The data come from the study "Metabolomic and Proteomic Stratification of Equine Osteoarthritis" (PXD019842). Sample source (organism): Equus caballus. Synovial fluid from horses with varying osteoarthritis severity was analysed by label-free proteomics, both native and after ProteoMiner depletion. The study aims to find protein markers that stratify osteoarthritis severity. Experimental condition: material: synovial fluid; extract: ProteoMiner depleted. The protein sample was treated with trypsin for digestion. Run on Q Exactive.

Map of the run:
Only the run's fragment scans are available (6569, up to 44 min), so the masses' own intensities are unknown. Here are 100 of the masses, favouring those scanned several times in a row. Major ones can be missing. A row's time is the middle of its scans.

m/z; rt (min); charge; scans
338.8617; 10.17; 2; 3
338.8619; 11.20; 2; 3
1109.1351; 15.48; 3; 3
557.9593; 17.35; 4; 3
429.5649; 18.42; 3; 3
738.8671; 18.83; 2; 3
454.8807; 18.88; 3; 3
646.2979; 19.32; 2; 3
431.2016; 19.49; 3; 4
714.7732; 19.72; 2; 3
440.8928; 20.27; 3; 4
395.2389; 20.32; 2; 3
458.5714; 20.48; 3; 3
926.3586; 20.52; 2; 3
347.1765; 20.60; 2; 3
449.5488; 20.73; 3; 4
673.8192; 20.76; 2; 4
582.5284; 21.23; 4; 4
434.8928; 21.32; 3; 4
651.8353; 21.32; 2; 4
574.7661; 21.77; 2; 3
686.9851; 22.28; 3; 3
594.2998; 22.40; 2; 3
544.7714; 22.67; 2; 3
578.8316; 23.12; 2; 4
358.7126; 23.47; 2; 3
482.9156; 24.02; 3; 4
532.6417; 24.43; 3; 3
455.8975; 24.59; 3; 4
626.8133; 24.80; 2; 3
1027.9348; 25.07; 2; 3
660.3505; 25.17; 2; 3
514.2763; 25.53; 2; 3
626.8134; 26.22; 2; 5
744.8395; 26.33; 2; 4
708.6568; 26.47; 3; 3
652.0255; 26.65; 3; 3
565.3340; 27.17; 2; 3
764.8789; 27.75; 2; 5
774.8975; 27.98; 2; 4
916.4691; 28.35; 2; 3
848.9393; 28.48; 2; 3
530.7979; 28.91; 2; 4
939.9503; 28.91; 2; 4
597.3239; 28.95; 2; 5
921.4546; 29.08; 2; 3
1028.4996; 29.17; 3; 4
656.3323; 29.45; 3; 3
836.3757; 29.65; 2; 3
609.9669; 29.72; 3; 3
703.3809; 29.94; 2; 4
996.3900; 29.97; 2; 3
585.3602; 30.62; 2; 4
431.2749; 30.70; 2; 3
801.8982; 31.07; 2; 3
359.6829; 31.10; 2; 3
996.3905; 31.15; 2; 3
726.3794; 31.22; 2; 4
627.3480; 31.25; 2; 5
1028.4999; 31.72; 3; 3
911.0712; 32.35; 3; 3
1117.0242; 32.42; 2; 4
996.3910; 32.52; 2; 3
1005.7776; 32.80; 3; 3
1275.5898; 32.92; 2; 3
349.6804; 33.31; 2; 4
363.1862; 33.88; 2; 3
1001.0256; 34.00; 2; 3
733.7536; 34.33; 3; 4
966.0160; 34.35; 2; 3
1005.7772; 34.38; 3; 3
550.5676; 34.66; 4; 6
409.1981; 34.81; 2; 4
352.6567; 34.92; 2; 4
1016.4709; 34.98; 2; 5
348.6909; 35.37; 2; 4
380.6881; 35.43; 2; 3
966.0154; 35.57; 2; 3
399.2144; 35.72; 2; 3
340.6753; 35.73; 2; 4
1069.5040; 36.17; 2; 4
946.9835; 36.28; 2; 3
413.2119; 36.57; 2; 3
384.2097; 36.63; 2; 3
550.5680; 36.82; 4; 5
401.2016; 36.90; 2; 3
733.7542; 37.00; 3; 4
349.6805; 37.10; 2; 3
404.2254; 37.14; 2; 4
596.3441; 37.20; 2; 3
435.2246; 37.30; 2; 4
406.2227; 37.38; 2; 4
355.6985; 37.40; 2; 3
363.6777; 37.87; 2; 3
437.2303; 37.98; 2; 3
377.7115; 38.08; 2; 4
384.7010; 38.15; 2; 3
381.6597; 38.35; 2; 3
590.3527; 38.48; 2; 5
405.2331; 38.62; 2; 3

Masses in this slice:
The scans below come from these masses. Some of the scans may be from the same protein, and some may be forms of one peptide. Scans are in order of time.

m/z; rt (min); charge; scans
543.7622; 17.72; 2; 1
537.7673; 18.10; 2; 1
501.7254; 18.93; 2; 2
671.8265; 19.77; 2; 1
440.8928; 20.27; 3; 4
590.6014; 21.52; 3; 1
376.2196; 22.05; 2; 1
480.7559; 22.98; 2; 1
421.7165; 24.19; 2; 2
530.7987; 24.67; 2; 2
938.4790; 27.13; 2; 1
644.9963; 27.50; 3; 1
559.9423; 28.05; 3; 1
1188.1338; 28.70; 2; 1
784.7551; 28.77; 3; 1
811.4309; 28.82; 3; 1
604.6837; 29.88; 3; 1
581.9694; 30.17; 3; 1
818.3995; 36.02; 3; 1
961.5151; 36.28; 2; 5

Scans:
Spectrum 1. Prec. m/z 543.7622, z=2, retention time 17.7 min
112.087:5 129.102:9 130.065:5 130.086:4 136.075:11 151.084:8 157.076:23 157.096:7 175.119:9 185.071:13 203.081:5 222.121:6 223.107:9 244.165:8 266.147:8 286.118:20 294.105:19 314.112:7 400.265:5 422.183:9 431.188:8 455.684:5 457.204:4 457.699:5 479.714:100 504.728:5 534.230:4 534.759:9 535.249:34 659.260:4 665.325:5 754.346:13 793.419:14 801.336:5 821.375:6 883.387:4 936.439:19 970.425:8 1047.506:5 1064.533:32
Top hit: VGDTYERPK + a sodium ion in place of a proton (+21.982 Da) (site open) (fairly high)
From: Fibronectin (FN1, Q28377)
Assigned peaks: 244.17 (y2) | 400.27 (y3) | 793.42 (y6) | 157.10 (b2) | 294.11 (b3) | 422.18 (b7^2+) | 130.09 (y1-NH3) | 457.20 (y7-NH3^2+) | 970.43 (y8-NH3) | 129.10 (a2) | 534.76 (p-H2O^2+) | 535.25 (p-NH3^2+) | 112.09 (imm. R-NH3) | 136.08 (imm. Y)

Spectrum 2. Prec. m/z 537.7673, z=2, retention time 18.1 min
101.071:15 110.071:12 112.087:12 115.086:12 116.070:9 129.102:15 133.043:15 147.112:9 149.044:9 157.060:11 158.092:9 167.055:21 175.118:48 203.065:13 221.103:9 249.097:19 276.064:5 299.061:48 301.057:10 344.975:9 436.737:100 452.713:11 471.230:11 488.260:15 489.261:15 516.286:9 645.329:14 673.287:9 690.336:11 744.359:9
Top hit: SDARENVQR (high)
From: a variant or close relative of Serum amyloid A protein (LOC102150143, F6ZPQ6)
Assigned peaks: 175.12 (y1) | 516.29 (y4) | 645.33 (y5) | 436.74 (y7^2+) | 203.07 (b2) | 673.29 (b6) | 158.09 (y1-NH3) | 471.23 (internal AREN) | 101.07 (imm. Q) | 112.09 (imm. R-NH3)

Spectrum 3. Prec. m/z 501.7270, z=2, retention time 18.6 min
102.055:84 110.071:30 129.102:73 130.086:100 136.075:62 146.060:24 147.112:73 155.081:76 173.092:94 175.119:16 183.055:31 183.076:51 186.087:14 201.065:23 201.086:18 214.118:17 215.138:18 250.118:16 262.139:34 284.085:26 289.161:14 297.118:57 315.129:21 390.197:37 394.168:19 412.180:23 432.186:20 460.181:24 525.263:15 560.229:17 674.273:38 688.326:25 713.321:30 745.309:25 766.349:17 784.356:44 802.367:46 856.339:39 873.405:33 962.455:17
Top hit: EANYIGADK with a sodium ion in place of a proton (+21.982 Da); the site is not settled (fairly high)
From: Serum amyloid A protein (LOC102150143, F6ZPQ6)
Assigned peaks: 147.11 (y1) | 412.18 (y4) | 525.26 (y5) | 688.33 (y6) | 802.37 (y7) | 873.41 (y8) | 201.09 (b2) | 315.13 (b3) | 856.34 (b8) | 129.10 (y1-H2O) | 130.09 (y1-NH3) | 394.17 (y4-H2O) | 784.36 (y7-H2O) | 183.08 (b2-H2O) | 297.12 (b3-H2O) | 460.18 (b4-H2O) | 102.06 (a1) | 173.09 (a2) | 186.09 (internal AN) | 136.08 (imm. Y)

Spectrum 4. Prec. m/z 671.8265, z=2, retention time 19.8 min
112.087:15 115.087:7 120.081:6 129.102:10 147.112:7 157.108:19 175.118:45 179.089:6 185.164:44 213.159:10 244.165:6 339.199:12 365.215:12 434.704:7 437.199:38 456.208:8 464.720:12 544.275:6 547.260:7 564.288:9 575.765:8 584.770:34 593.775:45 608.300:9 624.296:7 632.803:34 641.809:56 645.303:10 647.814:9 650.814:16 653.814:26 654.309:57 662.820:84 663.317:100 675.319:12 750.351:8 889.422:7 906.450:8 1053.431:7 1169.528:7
Top hit: VISDGRENFQR, carrying a sodium ion in place of a proton (+21.982 Da) at an undetermined site (very low)
From: Serum amyloid A protein (LOC102150143, F6ZPQ6), if the peptide is right
Assigned peaks: 175.12 (y1) | 564.29 (y4) | 906.45 (y7) | 213.16 (b2) | 437.20 (b4) | 584.77 (b10^2+) | 157.11 (y1-H2O) | 547.26 (y4-NH3) | 675.32 (y5-H2O) | 889.42 (y7-NH3) | 575.77 (b10-H2O^2+) | 185.16 (a2) | 662.82 (p-H2O^2+) | 663.32 (p-NH3^2+) | 112.09 (imm. R-NH3) | 120.08 (imm. F)

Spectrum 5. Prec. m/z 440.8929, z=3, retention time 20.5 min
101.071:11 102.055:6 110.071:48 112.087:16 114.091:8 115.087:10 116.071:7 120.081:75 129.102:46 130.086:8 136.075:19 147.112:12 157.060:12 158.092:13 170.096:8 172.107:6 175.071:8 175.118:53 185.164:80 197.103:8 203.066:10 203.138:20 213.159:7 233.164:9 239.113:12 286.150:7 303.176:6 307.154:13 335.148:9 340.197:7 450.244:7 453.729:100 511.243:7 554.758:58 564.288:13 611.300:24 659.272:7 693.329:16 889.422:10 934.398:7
Top hit: VISDGRENFQR (high)
From: Serum amyloid A protein (LOC102150143, F6ZPQ6)
Assigned peaks: 175.12 (y1) | 303.18 (y2) | 450.24 (y3) | 564.29 (y4) | 693.33 (y5) | 453.73 (y7^2+) | 511.24 (y8^2+) | 554.76 (y9^2+) | 611.30 (y10^2+) | 213.16 (b2) | 158.09 (y1-NH3) | 286.15 (y2-NH3) | 889.42 (y7-NH3) | 185.16 (a2) | 175.07 (internal SD-CO) | 203.07 (internal SD) | 101.07 (imm. Q) | 102.06 (imm. E) | 112.09 (imm. R-NH3) | 120.08 (imm. F)

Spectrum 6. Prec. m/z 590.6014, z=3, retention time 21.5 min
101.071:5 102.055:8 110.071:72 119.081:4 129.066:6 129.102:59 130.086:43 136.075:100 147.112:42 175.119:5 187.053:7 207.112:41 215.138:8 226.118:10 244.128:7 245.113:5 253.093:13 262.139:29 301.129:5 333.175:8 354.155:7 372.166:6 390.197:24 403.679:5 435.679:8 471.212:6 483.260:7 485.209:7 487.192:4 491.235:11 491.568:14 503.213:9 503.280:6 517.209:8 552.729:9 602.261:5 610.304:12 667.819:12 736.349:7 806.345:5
Top hit: AYHDM[Oxidation]REANYIGADK (high)
From: Serum amyloid A protein (LOC102150143, F6ZPQ6)
Assigned peaks: 147.11 (y1) | 262.14 (y2) | 333.18 (y3) | 390.20 (y4) | 503.28 (y5) | 372.17 (b3) | 487.19 (b4) | 552.73 (b9^2+) | 129.10 (y1-H2O) | 130.09 (y1-NH3) | 244.13 (y2-H2O) | 245.11 (y2-NH3) | 354.16 (b3-H2O) | 207.11 (a2) | 101.07 (internal GA-CO) | 129.07 (internal GA) | 253.09 (internal HD) | 301.13 (internal YH) | 102.06 (imm. E) | 110.07 (imm. H) | 136.08 (imm. Y)

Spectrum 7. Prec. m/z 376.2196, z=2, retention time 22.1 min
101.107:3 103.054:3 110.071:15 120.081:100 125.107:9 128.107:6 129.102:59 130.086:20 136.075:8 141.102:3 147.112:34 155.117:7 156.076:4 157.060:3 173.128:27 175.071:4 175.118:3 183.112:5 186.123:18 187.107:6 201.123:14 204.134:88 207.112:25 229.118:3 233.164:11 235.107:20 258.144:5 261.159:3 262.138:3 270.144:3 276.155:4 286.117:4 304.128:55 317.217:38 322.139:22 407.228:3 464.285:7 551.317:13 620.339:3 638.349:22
Top hit: LADLLGK + a sodium ion in place of a proton (+21.982 Da) (site open) (fairly high) / VTSLFGK (very low)
More than one peptide fits the precursor and some of the fragments.
From: Cytoplasmic dynein 1 heavy chain 1 (DYNC1H1, A0A9L0TRH1)
Assigned peaks (first sequence): 147.11 (y1) | 204.13 (y2) | 317.22 (y3) | 638.35 (y6) | 322.14 (b3) | 129.10 (y1-H2O) | 130.09 (y1-NH3) | 186.12 (y2-H2O) | 187.11 (y2-NH3) | 620.34 (y6-H2O) | 304.13 (b3-H2O) | 101.11 (imm. K)

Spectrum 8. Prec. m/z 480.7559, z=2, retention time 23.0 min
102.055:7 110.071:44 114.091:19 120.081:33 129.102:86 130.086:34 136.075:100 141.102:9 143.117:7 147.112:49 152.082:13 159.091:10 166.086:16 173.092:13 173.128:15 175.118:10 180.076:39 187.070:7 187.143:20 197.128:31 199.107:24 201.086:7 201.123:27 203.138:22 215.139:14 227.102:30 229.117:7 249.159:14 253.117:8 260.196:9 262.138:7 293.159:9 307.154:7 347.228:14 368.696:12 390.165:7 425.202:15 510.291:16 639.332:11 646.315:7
Top hit: unassigned

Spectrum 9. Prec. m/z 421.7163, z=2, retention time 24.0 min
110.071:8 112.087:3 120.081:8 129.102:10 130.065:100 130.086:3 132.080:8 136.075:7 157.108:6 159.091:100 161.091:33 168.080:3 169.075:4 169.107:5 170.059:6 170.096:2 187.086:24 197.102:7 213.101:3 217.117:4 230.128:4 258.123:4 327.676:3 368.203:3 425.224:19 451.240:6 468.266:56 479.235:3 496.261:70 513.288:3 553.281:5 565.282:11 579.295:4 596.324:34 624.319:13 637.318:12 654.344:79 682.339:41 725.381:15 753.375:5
Top hit: RGPGGAWAA (high)
From: Serum amyloid A protein (LOC102150143, F6ZPQ6)
Assigned peaks: 161.09 (y2) | 368.20 (b4) | 425.22 (b5) | 496.26 (b6) | 682.34 (b7) | 753.38 (b8) | 197.10 (b2-NH3) | 479.24 (b6-NH3) | 468.27 (a6) | 654.34 (a7) | 725.38 (a8) | 112.09 (imm. R-NH3) | 159.09 (imm. W)

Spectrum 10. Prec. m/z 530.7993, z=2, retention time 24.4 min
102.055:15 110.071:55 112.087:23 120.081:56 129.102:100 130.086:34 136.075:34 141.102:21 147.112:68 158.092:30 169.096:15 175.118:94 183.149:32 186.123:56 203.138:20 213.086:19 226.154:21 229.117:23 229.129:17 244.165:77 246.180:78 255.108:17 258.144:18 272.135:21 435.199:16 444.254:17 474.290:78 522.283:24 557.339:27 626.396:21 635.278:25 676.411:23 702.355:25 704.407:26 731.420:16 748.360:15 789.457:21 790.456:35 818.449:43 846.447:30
Top hit: RDYPLGLAR (high)
From: Complement C3 (C3, A0A9L0RG95)
Assigned peaks: 175.12 (y1) | 626.40 (y6) | 789.46 (y7) | 272.14 (b2) | 435.20 (b3) | 702.36 (b6) | 158.09 (y1-NH3) | 229.13 (y2-NH3) | 255.11 (b2-NH3) | 522.28 (p-NH3^2+) | 112.09 (imm. R-NH3) | 136.08 (imm. Y)
Another precursor seems to contribute: RSSLLFNPK, 2+, precursor 531.31. Ions: 147.11 (y1) | 244.17 (y2) | 444.25 (b4) | 557.34 (b5) | 704.41 (b6) | 818.45 (b7)

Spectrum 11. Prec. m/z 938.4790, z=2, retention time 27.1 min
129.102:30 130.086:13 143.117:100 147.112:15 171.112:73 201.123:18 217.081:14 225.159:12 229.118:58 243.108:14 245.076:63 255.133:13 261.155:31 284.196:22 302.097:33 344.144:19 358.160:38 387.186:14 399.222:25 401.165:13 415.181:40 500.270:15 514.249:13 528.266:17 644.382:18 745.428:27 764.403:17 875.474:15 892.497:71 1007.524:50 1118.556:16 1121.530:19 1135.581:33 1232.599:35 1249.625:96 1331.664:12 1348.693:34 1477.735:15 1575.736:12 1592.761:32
Top hit: GLIDEVNQDFTNRINK (high)
From: Fibrinogen alpha chain (FGA, A0A3Q2HTG2)
Assigned peaks: 147.11 (y1) | 261.16 (y2) | 644.38 (y5) | 745.43 (y6) | 892.50 (y7) | 1007.52 (y8) | 1135.58 (y9) | 1249.63 (y10) | 1348.69 (y11) | 1477.74 (y12) | 1592.76 (y13) | 171.11 (b2) | 284.20 (b3) | 399.22 (b4) | 528.27 (b5) | 129.10 (y1-H2O) | 130.09 (y1-NH3) | 875.47 (y7-NH3) | 1118.56 (y9-NH3) | 1331.66 (y11-NH3) | 1575.74 (y13-NH3) | 143.12 (a2) | 500.27 (a5) | 201.12 (internal ID-CO) | 217.08 (internal DE-CO) | 229.12 (internal ID) | 243.11 (internal NQ) | 245.08 (internal DE) | 344.14 (internal DEV) | 358.16 (internal IDE)

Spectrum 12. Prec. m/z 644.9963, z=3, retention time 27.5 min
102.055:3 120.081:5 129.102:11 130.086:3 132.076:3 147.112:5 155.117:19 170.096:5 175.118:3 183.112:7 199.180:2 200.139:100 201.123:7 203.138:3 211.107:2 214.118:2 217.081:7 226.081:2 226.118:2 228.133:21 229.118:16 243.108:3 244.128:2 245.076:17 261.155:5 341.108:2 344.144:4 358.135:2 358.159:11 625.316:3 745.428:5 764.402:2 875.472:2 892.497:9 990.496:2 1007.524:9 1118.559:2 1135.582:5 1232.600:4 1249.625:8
Relative to scan 11, the neutral mass is about 57.02 Da heavier. Recurring here: that scan's y1, y2, y6, y7, y8, y9 and y10. Moved by the same mass: that scan's b2 to 228.13.
Top hit: [Carbamidomethyl]-GLIDEVNQDFTNRINK (medium)
From: Fibrinogen alpha chain (FGA, A0A3Q2HTG2), if the peptide is right
Assigned peaks: 147.11 (y1) | 261.16 (y2) | 745.43 (y6) | 892.50 (y7) | 1007.52 (y8) | 1135.58 (y9) | 1249.63 (y10) | 625.32 (y10^2+) | 228.13 (b2) | 129.10 (y1-H2O) | 130.09 (y1-NH3) | 244.13 (y2-NH3) | 875.47 (y7-NH3) | 990.50 (y8-NH3) | 1118.56 (y9-NH3) | 1232.60 (y10-NH3) | 200.14 (a2) | 201.12 (internal ID-CO) | 214.12 (internal VN) | 217.08 (internal DE-CO) | 229.12 (internal ID) | 243.11 (internal NQ) | 245.08 (internal DE) | 344.14 (internal DEV) | 358.14 (internal NQD) | 358.16 (internal IDE) | 102.06 (imm. E) | 120.08 (imm. F)

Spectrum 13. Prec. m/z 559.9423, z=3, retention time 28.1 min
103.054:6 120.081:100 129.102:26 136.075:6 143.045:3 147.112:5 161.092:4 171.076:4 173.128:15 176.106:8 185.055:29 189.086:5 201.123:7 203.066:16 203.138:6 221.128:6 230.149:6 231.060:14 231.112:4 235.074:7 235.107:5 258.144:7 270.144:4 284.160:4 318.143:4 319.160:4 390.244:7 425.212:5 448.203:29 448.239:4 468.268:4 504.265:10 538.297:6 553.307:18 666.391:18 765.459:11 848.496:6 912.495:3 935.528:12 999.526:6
Top hit: DDFTSLSM[Oxidation]VLYSRK (high)
From: Vitamin D-binding protein (GC, F6T0P6)
Assigned peaks: 147.11 (y1) | 390.24 (y3) | 553.31 (y4) | 666.39 (y5) | 765.46 (y6) | 912.50 (y7) | 999.53 (y8) | 231.06 (b2) | 129.10 (y1-H2O) | 848.50 (y7-CH4SO) | 448.24 (y7-NH3^2+) | 935.53 (y8-CH4SO) | 203.07 (a2) | 161.09 (internal TS-CO) | 171.08 (internal TS-H2O) | 173.13 (internal SL-CO) | 189.09 (internal TS) | 201.12 (internal SL) | 235.07 (internal SM[Oxidation]) | 120.08 (imm. F) | 136.08 (imm. Y)

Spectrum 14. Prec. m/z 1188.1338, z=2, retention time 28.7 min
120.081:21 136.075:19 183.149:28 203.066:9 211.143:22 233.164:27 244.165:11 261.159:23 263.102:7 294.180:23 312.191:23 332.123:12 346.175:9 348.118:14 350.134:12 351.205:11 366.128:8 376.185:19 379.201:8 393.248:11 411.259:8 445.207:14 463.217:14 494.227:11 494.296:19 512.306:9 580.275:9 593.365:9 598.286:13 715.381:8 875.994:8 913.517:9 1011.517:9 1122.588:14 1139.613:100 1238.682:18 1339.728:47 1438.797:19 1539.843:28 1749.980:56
Top hit: LFDSYPITVTVPEVVSRNNPK (high)
From: Clusterin (CLU, Q29482)
Assigned peaks: 244.17 (y2) | 715.38 (y6) | 913.52 (y8) | 1139.61 (y10) | 1238.68 (y11) | 1339.73 (y12) | 1438.80 (y13) | 1539.84 (y14) | 1749.98 (y16) | 261.16 (b2) | 376.19 (b3) | 463.22 (b4) | 1122.59 (y10-NH3) | 445.21 (b4-H2O) | 233.16 (a2) | 183.15 (internal PI-CO) | 203.07 (internal DS) | 211.14 (internal PI) | 263.10 (internal FD) | 294.18 (internal PIT-H2O) | 312.19 (internal PIT) | 332.12 (internal FDS-H2O) | 348.12 (internal DSY-H2O) | 350.13 (internal FDS) | 366.13 (internal DSY) | 411.26 (internal PITV) | 512.31 (internal PITVT) | 120.08 (imm. F) | 136.08 (imm. Y)

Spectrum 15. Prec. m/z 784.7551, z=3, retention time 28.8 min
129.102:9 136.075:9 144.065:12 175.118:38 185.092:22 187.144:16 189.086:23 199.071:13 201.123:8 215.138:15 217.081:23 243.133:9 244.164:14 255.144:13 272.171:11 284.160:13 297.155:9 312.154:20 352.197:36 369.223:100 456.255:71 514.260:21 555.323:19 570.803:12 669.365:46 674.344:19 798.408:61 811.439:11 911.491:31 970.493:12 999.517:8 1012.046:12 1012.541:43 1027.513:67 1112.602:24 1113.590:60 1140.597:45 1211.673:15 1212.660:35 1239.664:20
Top hit: DTLTSRPAQGIVTTLENVSPPR (high)
From: Fibronectin (FN1, Q28377)
Assigned peaks: 175.12 (y1) | 272.17 (y2) | 369.22 (y3) | 456.26 (y4) | 555.32 (y5) | 669.37 (y6) | 798.41 (y7) | 911.49 (y8) | 1012.54 (y9) | 1113.59 (y10) | 1212.66 (y11) | 1012.05 (y19^2+) | 217.08 (b2) | 674.34 (b6) | 970.49 (b9) | 1027.51 (b10) | 514.26 (b10^2+) | 1140.60 (b11) | 570.80 (b11^2+) | 1239.66 (b12) | 255.14 (y2-NH3) | 352.20 (y3-NH3) | 199.07 (b2-H2O) | 312.15 (b3-H2O) | 189.09 (a2) | 999.52 (a10) | 1112.60 (a11) | 1211.67 (a12) | 185.09 (internal SP) | 187.14 (internal TL-CO) | 201.12 (internal VT) | 215.14 (internal TL) | 243.13 (internal LE) | 284.16 (internal VSP) | 297.16 (internal PAQ)

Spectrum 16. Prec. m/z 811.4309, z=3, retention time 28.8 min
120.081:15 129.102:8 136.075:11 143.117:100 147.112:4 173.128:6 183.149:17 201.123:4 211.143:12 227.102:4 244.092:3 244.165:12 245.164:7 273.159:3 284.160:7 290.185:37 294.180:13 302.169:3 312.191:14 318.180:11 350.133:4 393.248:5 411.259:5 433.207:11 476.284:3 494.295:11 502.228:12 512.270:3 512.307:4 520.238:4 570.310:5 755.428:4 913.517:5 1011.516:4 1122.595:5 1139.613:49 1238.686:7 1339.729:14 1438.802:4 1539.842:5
Against scan 14, this peptide measures about 57.02 Da heavier. Recurring here: scan 14's y2, y8, y10, y11, y12, y13 and y14. Shifted by that mass: that scan's b2 to 318.18, b3 to 433.21, b4 to 520.24.
Top hit: [Carbamidomethyl]-LFDSYPITVTVPEVVSRNNPK (medium)
From: Clusterin (CLU, Q29482), if the peptide is right
Assigned peaks: 147.11 (y1) | 244.17 (y2) | 913.52 (y8) | 1139.61 (y10) | 570.31 (y10^2+) | 1238.69 (y11) | 1339.73 (y12) | 1438.80 (y13) | 1539.84 (y14) | 318.18 (b2) | 433.21 (b3) | 520.24 (b4) | 129.10 (y1-H2O) | 1122.60 (y10-NH3) | 502.23 (b4-H2O) | 143.12 (a1) | 290.19 (a2) | 173.13 (internal TV-CO) | 183.15 (internal PI-CO) | 201.12 (internal TV) | 211.14 (internal PI) | 227.10 (internal PE) | 284.16 (internal TVT-H2O) | 294.18 (internal PIT-H2O) | 302.17 (internal TVT) | 312.19 (internal PIT) | 350.13 (internal FDS) | 411.26 (internal PITV) | 512.27 (internal PEVVS) | 512.31 (internal PITVT) | 120.08 (imm. F) | 136.08 (imm. Y)

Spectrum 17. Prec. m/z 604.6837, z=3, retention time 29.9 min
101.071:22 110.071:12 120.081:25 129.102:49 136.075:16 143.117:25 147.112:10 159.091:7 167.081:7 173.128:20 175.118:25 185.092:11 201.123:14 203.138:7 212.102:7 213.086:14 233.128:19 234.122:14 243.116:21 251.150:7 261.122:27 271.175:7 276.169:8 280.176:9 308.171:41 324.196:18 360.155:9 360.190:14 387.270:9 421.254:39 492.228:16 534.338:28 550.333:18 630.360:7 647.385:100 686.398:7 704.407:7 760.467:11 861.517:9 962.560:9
Top hit: [Carbamidomethyl]-IHLISTQTTIPYVLR (medium) / IH[Carbamidomethyl]LISTQTTIPYVLR (very low)
The doubt is over which residue is modified.
From: Fibrinogen gamma chain (FGG, F6W2Y1), if the peptide is right
Assigned peaks (first sequence): 175.12 (y1) | 387.27 (y3) | 550.33 (y4) | 647.39 (y5) | 324.20 (y5^2+) | 760.47 (y6) | 861.52 (y7) | 962.56 (y8) | 308.17 (b2) | 421.25 (b3) | 534.34 (b4) | 271.18 (y2-NH3) | 630.36 (y5-NH3) | 704.41 (b6-H2O) | 143.12 (a1) | 280.18 (a2) | 173.13 (internal IS-CO) | 201.12 (internal IS) | 233.13 (internal PY-CO) | 251.15 (internal HL) | 261.12 (internal PY) | 360.19 (internal PYV) | 101.07 (imm. Q) | 110.07 (imm. H) | 136.08 (imm. Y)

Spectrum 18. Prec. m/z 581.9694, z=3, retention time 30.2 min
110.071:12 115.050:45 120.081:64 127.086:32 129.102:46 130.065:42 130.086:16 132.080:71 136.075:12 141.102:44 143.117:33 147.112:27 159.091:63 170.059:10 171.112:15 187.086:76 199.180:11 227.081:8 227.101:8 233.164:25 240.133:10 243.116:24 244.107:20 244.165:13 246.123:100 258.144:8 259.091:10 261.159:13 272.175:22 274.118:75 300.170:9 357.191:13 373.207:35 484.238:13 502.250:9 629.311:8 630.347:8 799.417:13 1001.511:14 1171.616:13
Top hit: SWLWGIEELKEPEK (high)
From: a variant or close relative of Complement C3 (C3, A0A9L0RG95)
Assigned peaks: 147.11 (y1) | 373.21 (y3) | 502.25 (y4) | 630.35 (y5) | 1001.51 (y8) | 1171.62 (y10) | 274.12 (b2) | 129.10 (y1-H2O) | 130.09 (y1-NH3) | 258.14 (y2-H2O) | 484.24 (y4-H2O) | 243.12 (y4-NH3^2+) | 246.12 (a2) | 357.19 (internal LWG) | 159.09 (imm. W)

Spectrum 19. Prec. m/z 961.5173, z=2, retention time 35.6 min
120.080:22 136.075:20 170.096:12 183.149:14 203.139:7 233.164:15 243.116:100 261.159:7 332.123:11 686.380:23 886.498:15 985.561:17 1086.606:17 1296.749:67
Against scan 14, this peptide measures about 453.23 Da lighter. Recurring here: that scan's b2. Moved by the same mass: that scan's y10 to 686.38 (y6 here), y12 to 886.50 (y8 here), y13 to 985.56 (y9 here), y14 to 1086.61 (y10 here), y16 to 1296.75 (y12 here).
Top hit: LFDSYPITVTVPEVVSR (fairly high)
From: Clusterin (CLU, Q29482)
Assigned peaks: 686.38 (y6) | 886.50 (y8) | 985.56 (y9) | 1086.61 (y10) | 1296.75 (y12) | 261.16 (b2) | 233.16 (a2) | 120.08 (imm. F) | 136.08 (imm. Y)

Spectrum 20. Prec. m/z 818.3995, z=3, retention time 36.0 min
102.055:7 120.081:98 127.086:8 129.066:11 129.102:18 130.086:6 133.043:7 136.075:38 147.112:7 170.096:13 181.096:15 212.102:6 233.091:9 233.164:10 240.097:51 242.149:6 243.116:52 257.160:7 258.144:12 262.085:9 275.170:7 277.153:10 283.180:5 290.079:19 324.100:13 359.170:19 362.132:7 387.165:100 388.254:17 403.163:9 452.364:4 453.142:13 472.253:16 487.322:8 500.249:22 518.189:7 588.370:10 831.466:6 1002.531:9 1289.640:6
Top hit: [Gln->pyro-Glu]-QQFLVYC[Carbamidomethyl]EIDATGNGWTVLQK (high)
From: Fibrinogen gamma chain (FGG, F6W2Y1)
Assigned peaks: 147.11 (y1) | 275.17 (y2) | 388.25 (y3) | 487.32 (y4) | 588.37 (y5) | 831.47 (y7) | 1002.53 (y9) | 1289.64 (y12) | 240.10 (b2) | 387.17 (b3) | 500.25 (b4) | 129.10 (y1-H2O) | 130.09 (y1-NH3) | 257.16 (y2-H2O) | 258.14 (y2-NH3) | 212.10 (a2) | 359.17 (a3) | 472.25 (a4) | 242.15 (internal LQ) | 262.09 (internal C[Carbamidomethyl]E-CO) | 290.08 (internal C[Carbamidomethyl]E) | 324.10 (internal YC[Carbamidomethyl]) | 403.16 (internal C[Carbamidomethyl]EI) | 453.14 (internal YC[Carbamidomethyl]E) | 518.19 (internal C[Carbamidomethyl]EID) | 102.06 (imm. E) | 120.08 (imm. F) | 133.04 (imm. C(cam)) | 136.08 (imm. Y)

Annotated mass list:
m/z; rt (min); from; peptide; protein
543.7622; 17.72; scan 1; VGDTYERPK + a sodium ion in place of a proton (+21.982 Da) (site open); FN1
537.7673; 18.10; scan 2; SDARENVQR; a variant or close relative of Serum amyloid A protein (F6ZPQ6)
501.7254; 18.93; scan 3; EANYIGADK and a sodium ion in place of a proton (+21.982 Da), position not fixed by the fragments; Serum amyloid A protein (F6ZPQ6)
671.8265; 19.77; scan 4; VISDGRENFQR with a sodium ion in place of a proton (+21.982 Da) (unlocalised) (only a guess); Serum amyloid A protein (F6ZPQ6), if the peptide is right
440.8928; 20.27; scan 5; VISDGRENFQR; Serum amyloid A protein (F6ZPQ6)
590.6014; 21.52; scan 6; AYHDM[Oxidation]REANYIGADK; Serum amyloid A protein (F6ZPQ6)
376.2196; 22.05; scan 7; LADLLGK with a sodium ion in place of a proton (+21.982 Da); the site is not settled; DYNC1H1
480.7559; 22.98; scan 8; unknown; -
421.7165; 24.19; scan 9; RGPGGAWAA; Serum amyloid A protein (F6ZPQ6)
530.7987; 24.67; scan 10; RDYPLGLAR; Complement C3 (A0A9L0RG95)
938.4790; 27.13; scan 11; GLIDEVNQDFTNRINK; FGA
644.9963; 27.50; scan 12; [Carbamidomethyl]-GLIDEVNQDFTNRINK (uncertain); FGA, if the peptide is right
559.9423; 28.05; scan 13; DDFTSLSM[Oxidation]VLYSRK; Vitamin D-binding protein (F6T0P6)
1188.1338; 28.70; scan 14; LFDSYPITVTVPEVVSRNNPK; CLU
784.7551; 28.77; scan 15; DTLTSRPAQGIVTTLENVSPPR; FN1
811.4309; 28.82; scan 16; [Carbamidomethyl]-LFDSYPITVTVPEVVSRNNPK (uncertain); CLU, if the peptide is right
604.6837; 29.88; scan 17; [Carbamidomethyl]-IHLISTQTTIPYVLR (uncertain); FGG, if the peptide is right
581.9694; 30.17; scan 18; SWLWGIEELKEPEK; a variant or close relative of Complement C3 (A0A9L0RG95)
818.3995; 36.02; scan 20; [Gln->pyro-Glu]-QQFLVYC[Carbamidomethyl]EIDATGNGWTVLQK; FGG
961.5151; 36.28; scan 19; LFDSYPITVTVPEVVSR; CLU

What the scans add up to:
- Scans 1 and 15: 2 peptides of Fibronectin (FN1, Q28377). These scans cover residues 108-116 and 1888-1909 of its 2477 residues.
- Scans 2, 3, 5, 6 and 9: 5 peptides of Serum amyloid A protein (LOC102150143, F6ZPQ6) or of its close relatives. Scan 4 may belong here too.
- Scans 10 and 18: 2 peptides of Complement C3 (C3, A0A9L0RG95) or of its close relatives.
- Scans 14 and 19: 2 peptides of Clusterin (CLU, Q29482). These scans cover residues 409-429 of its 449 residues. Scan 16 may belong here too.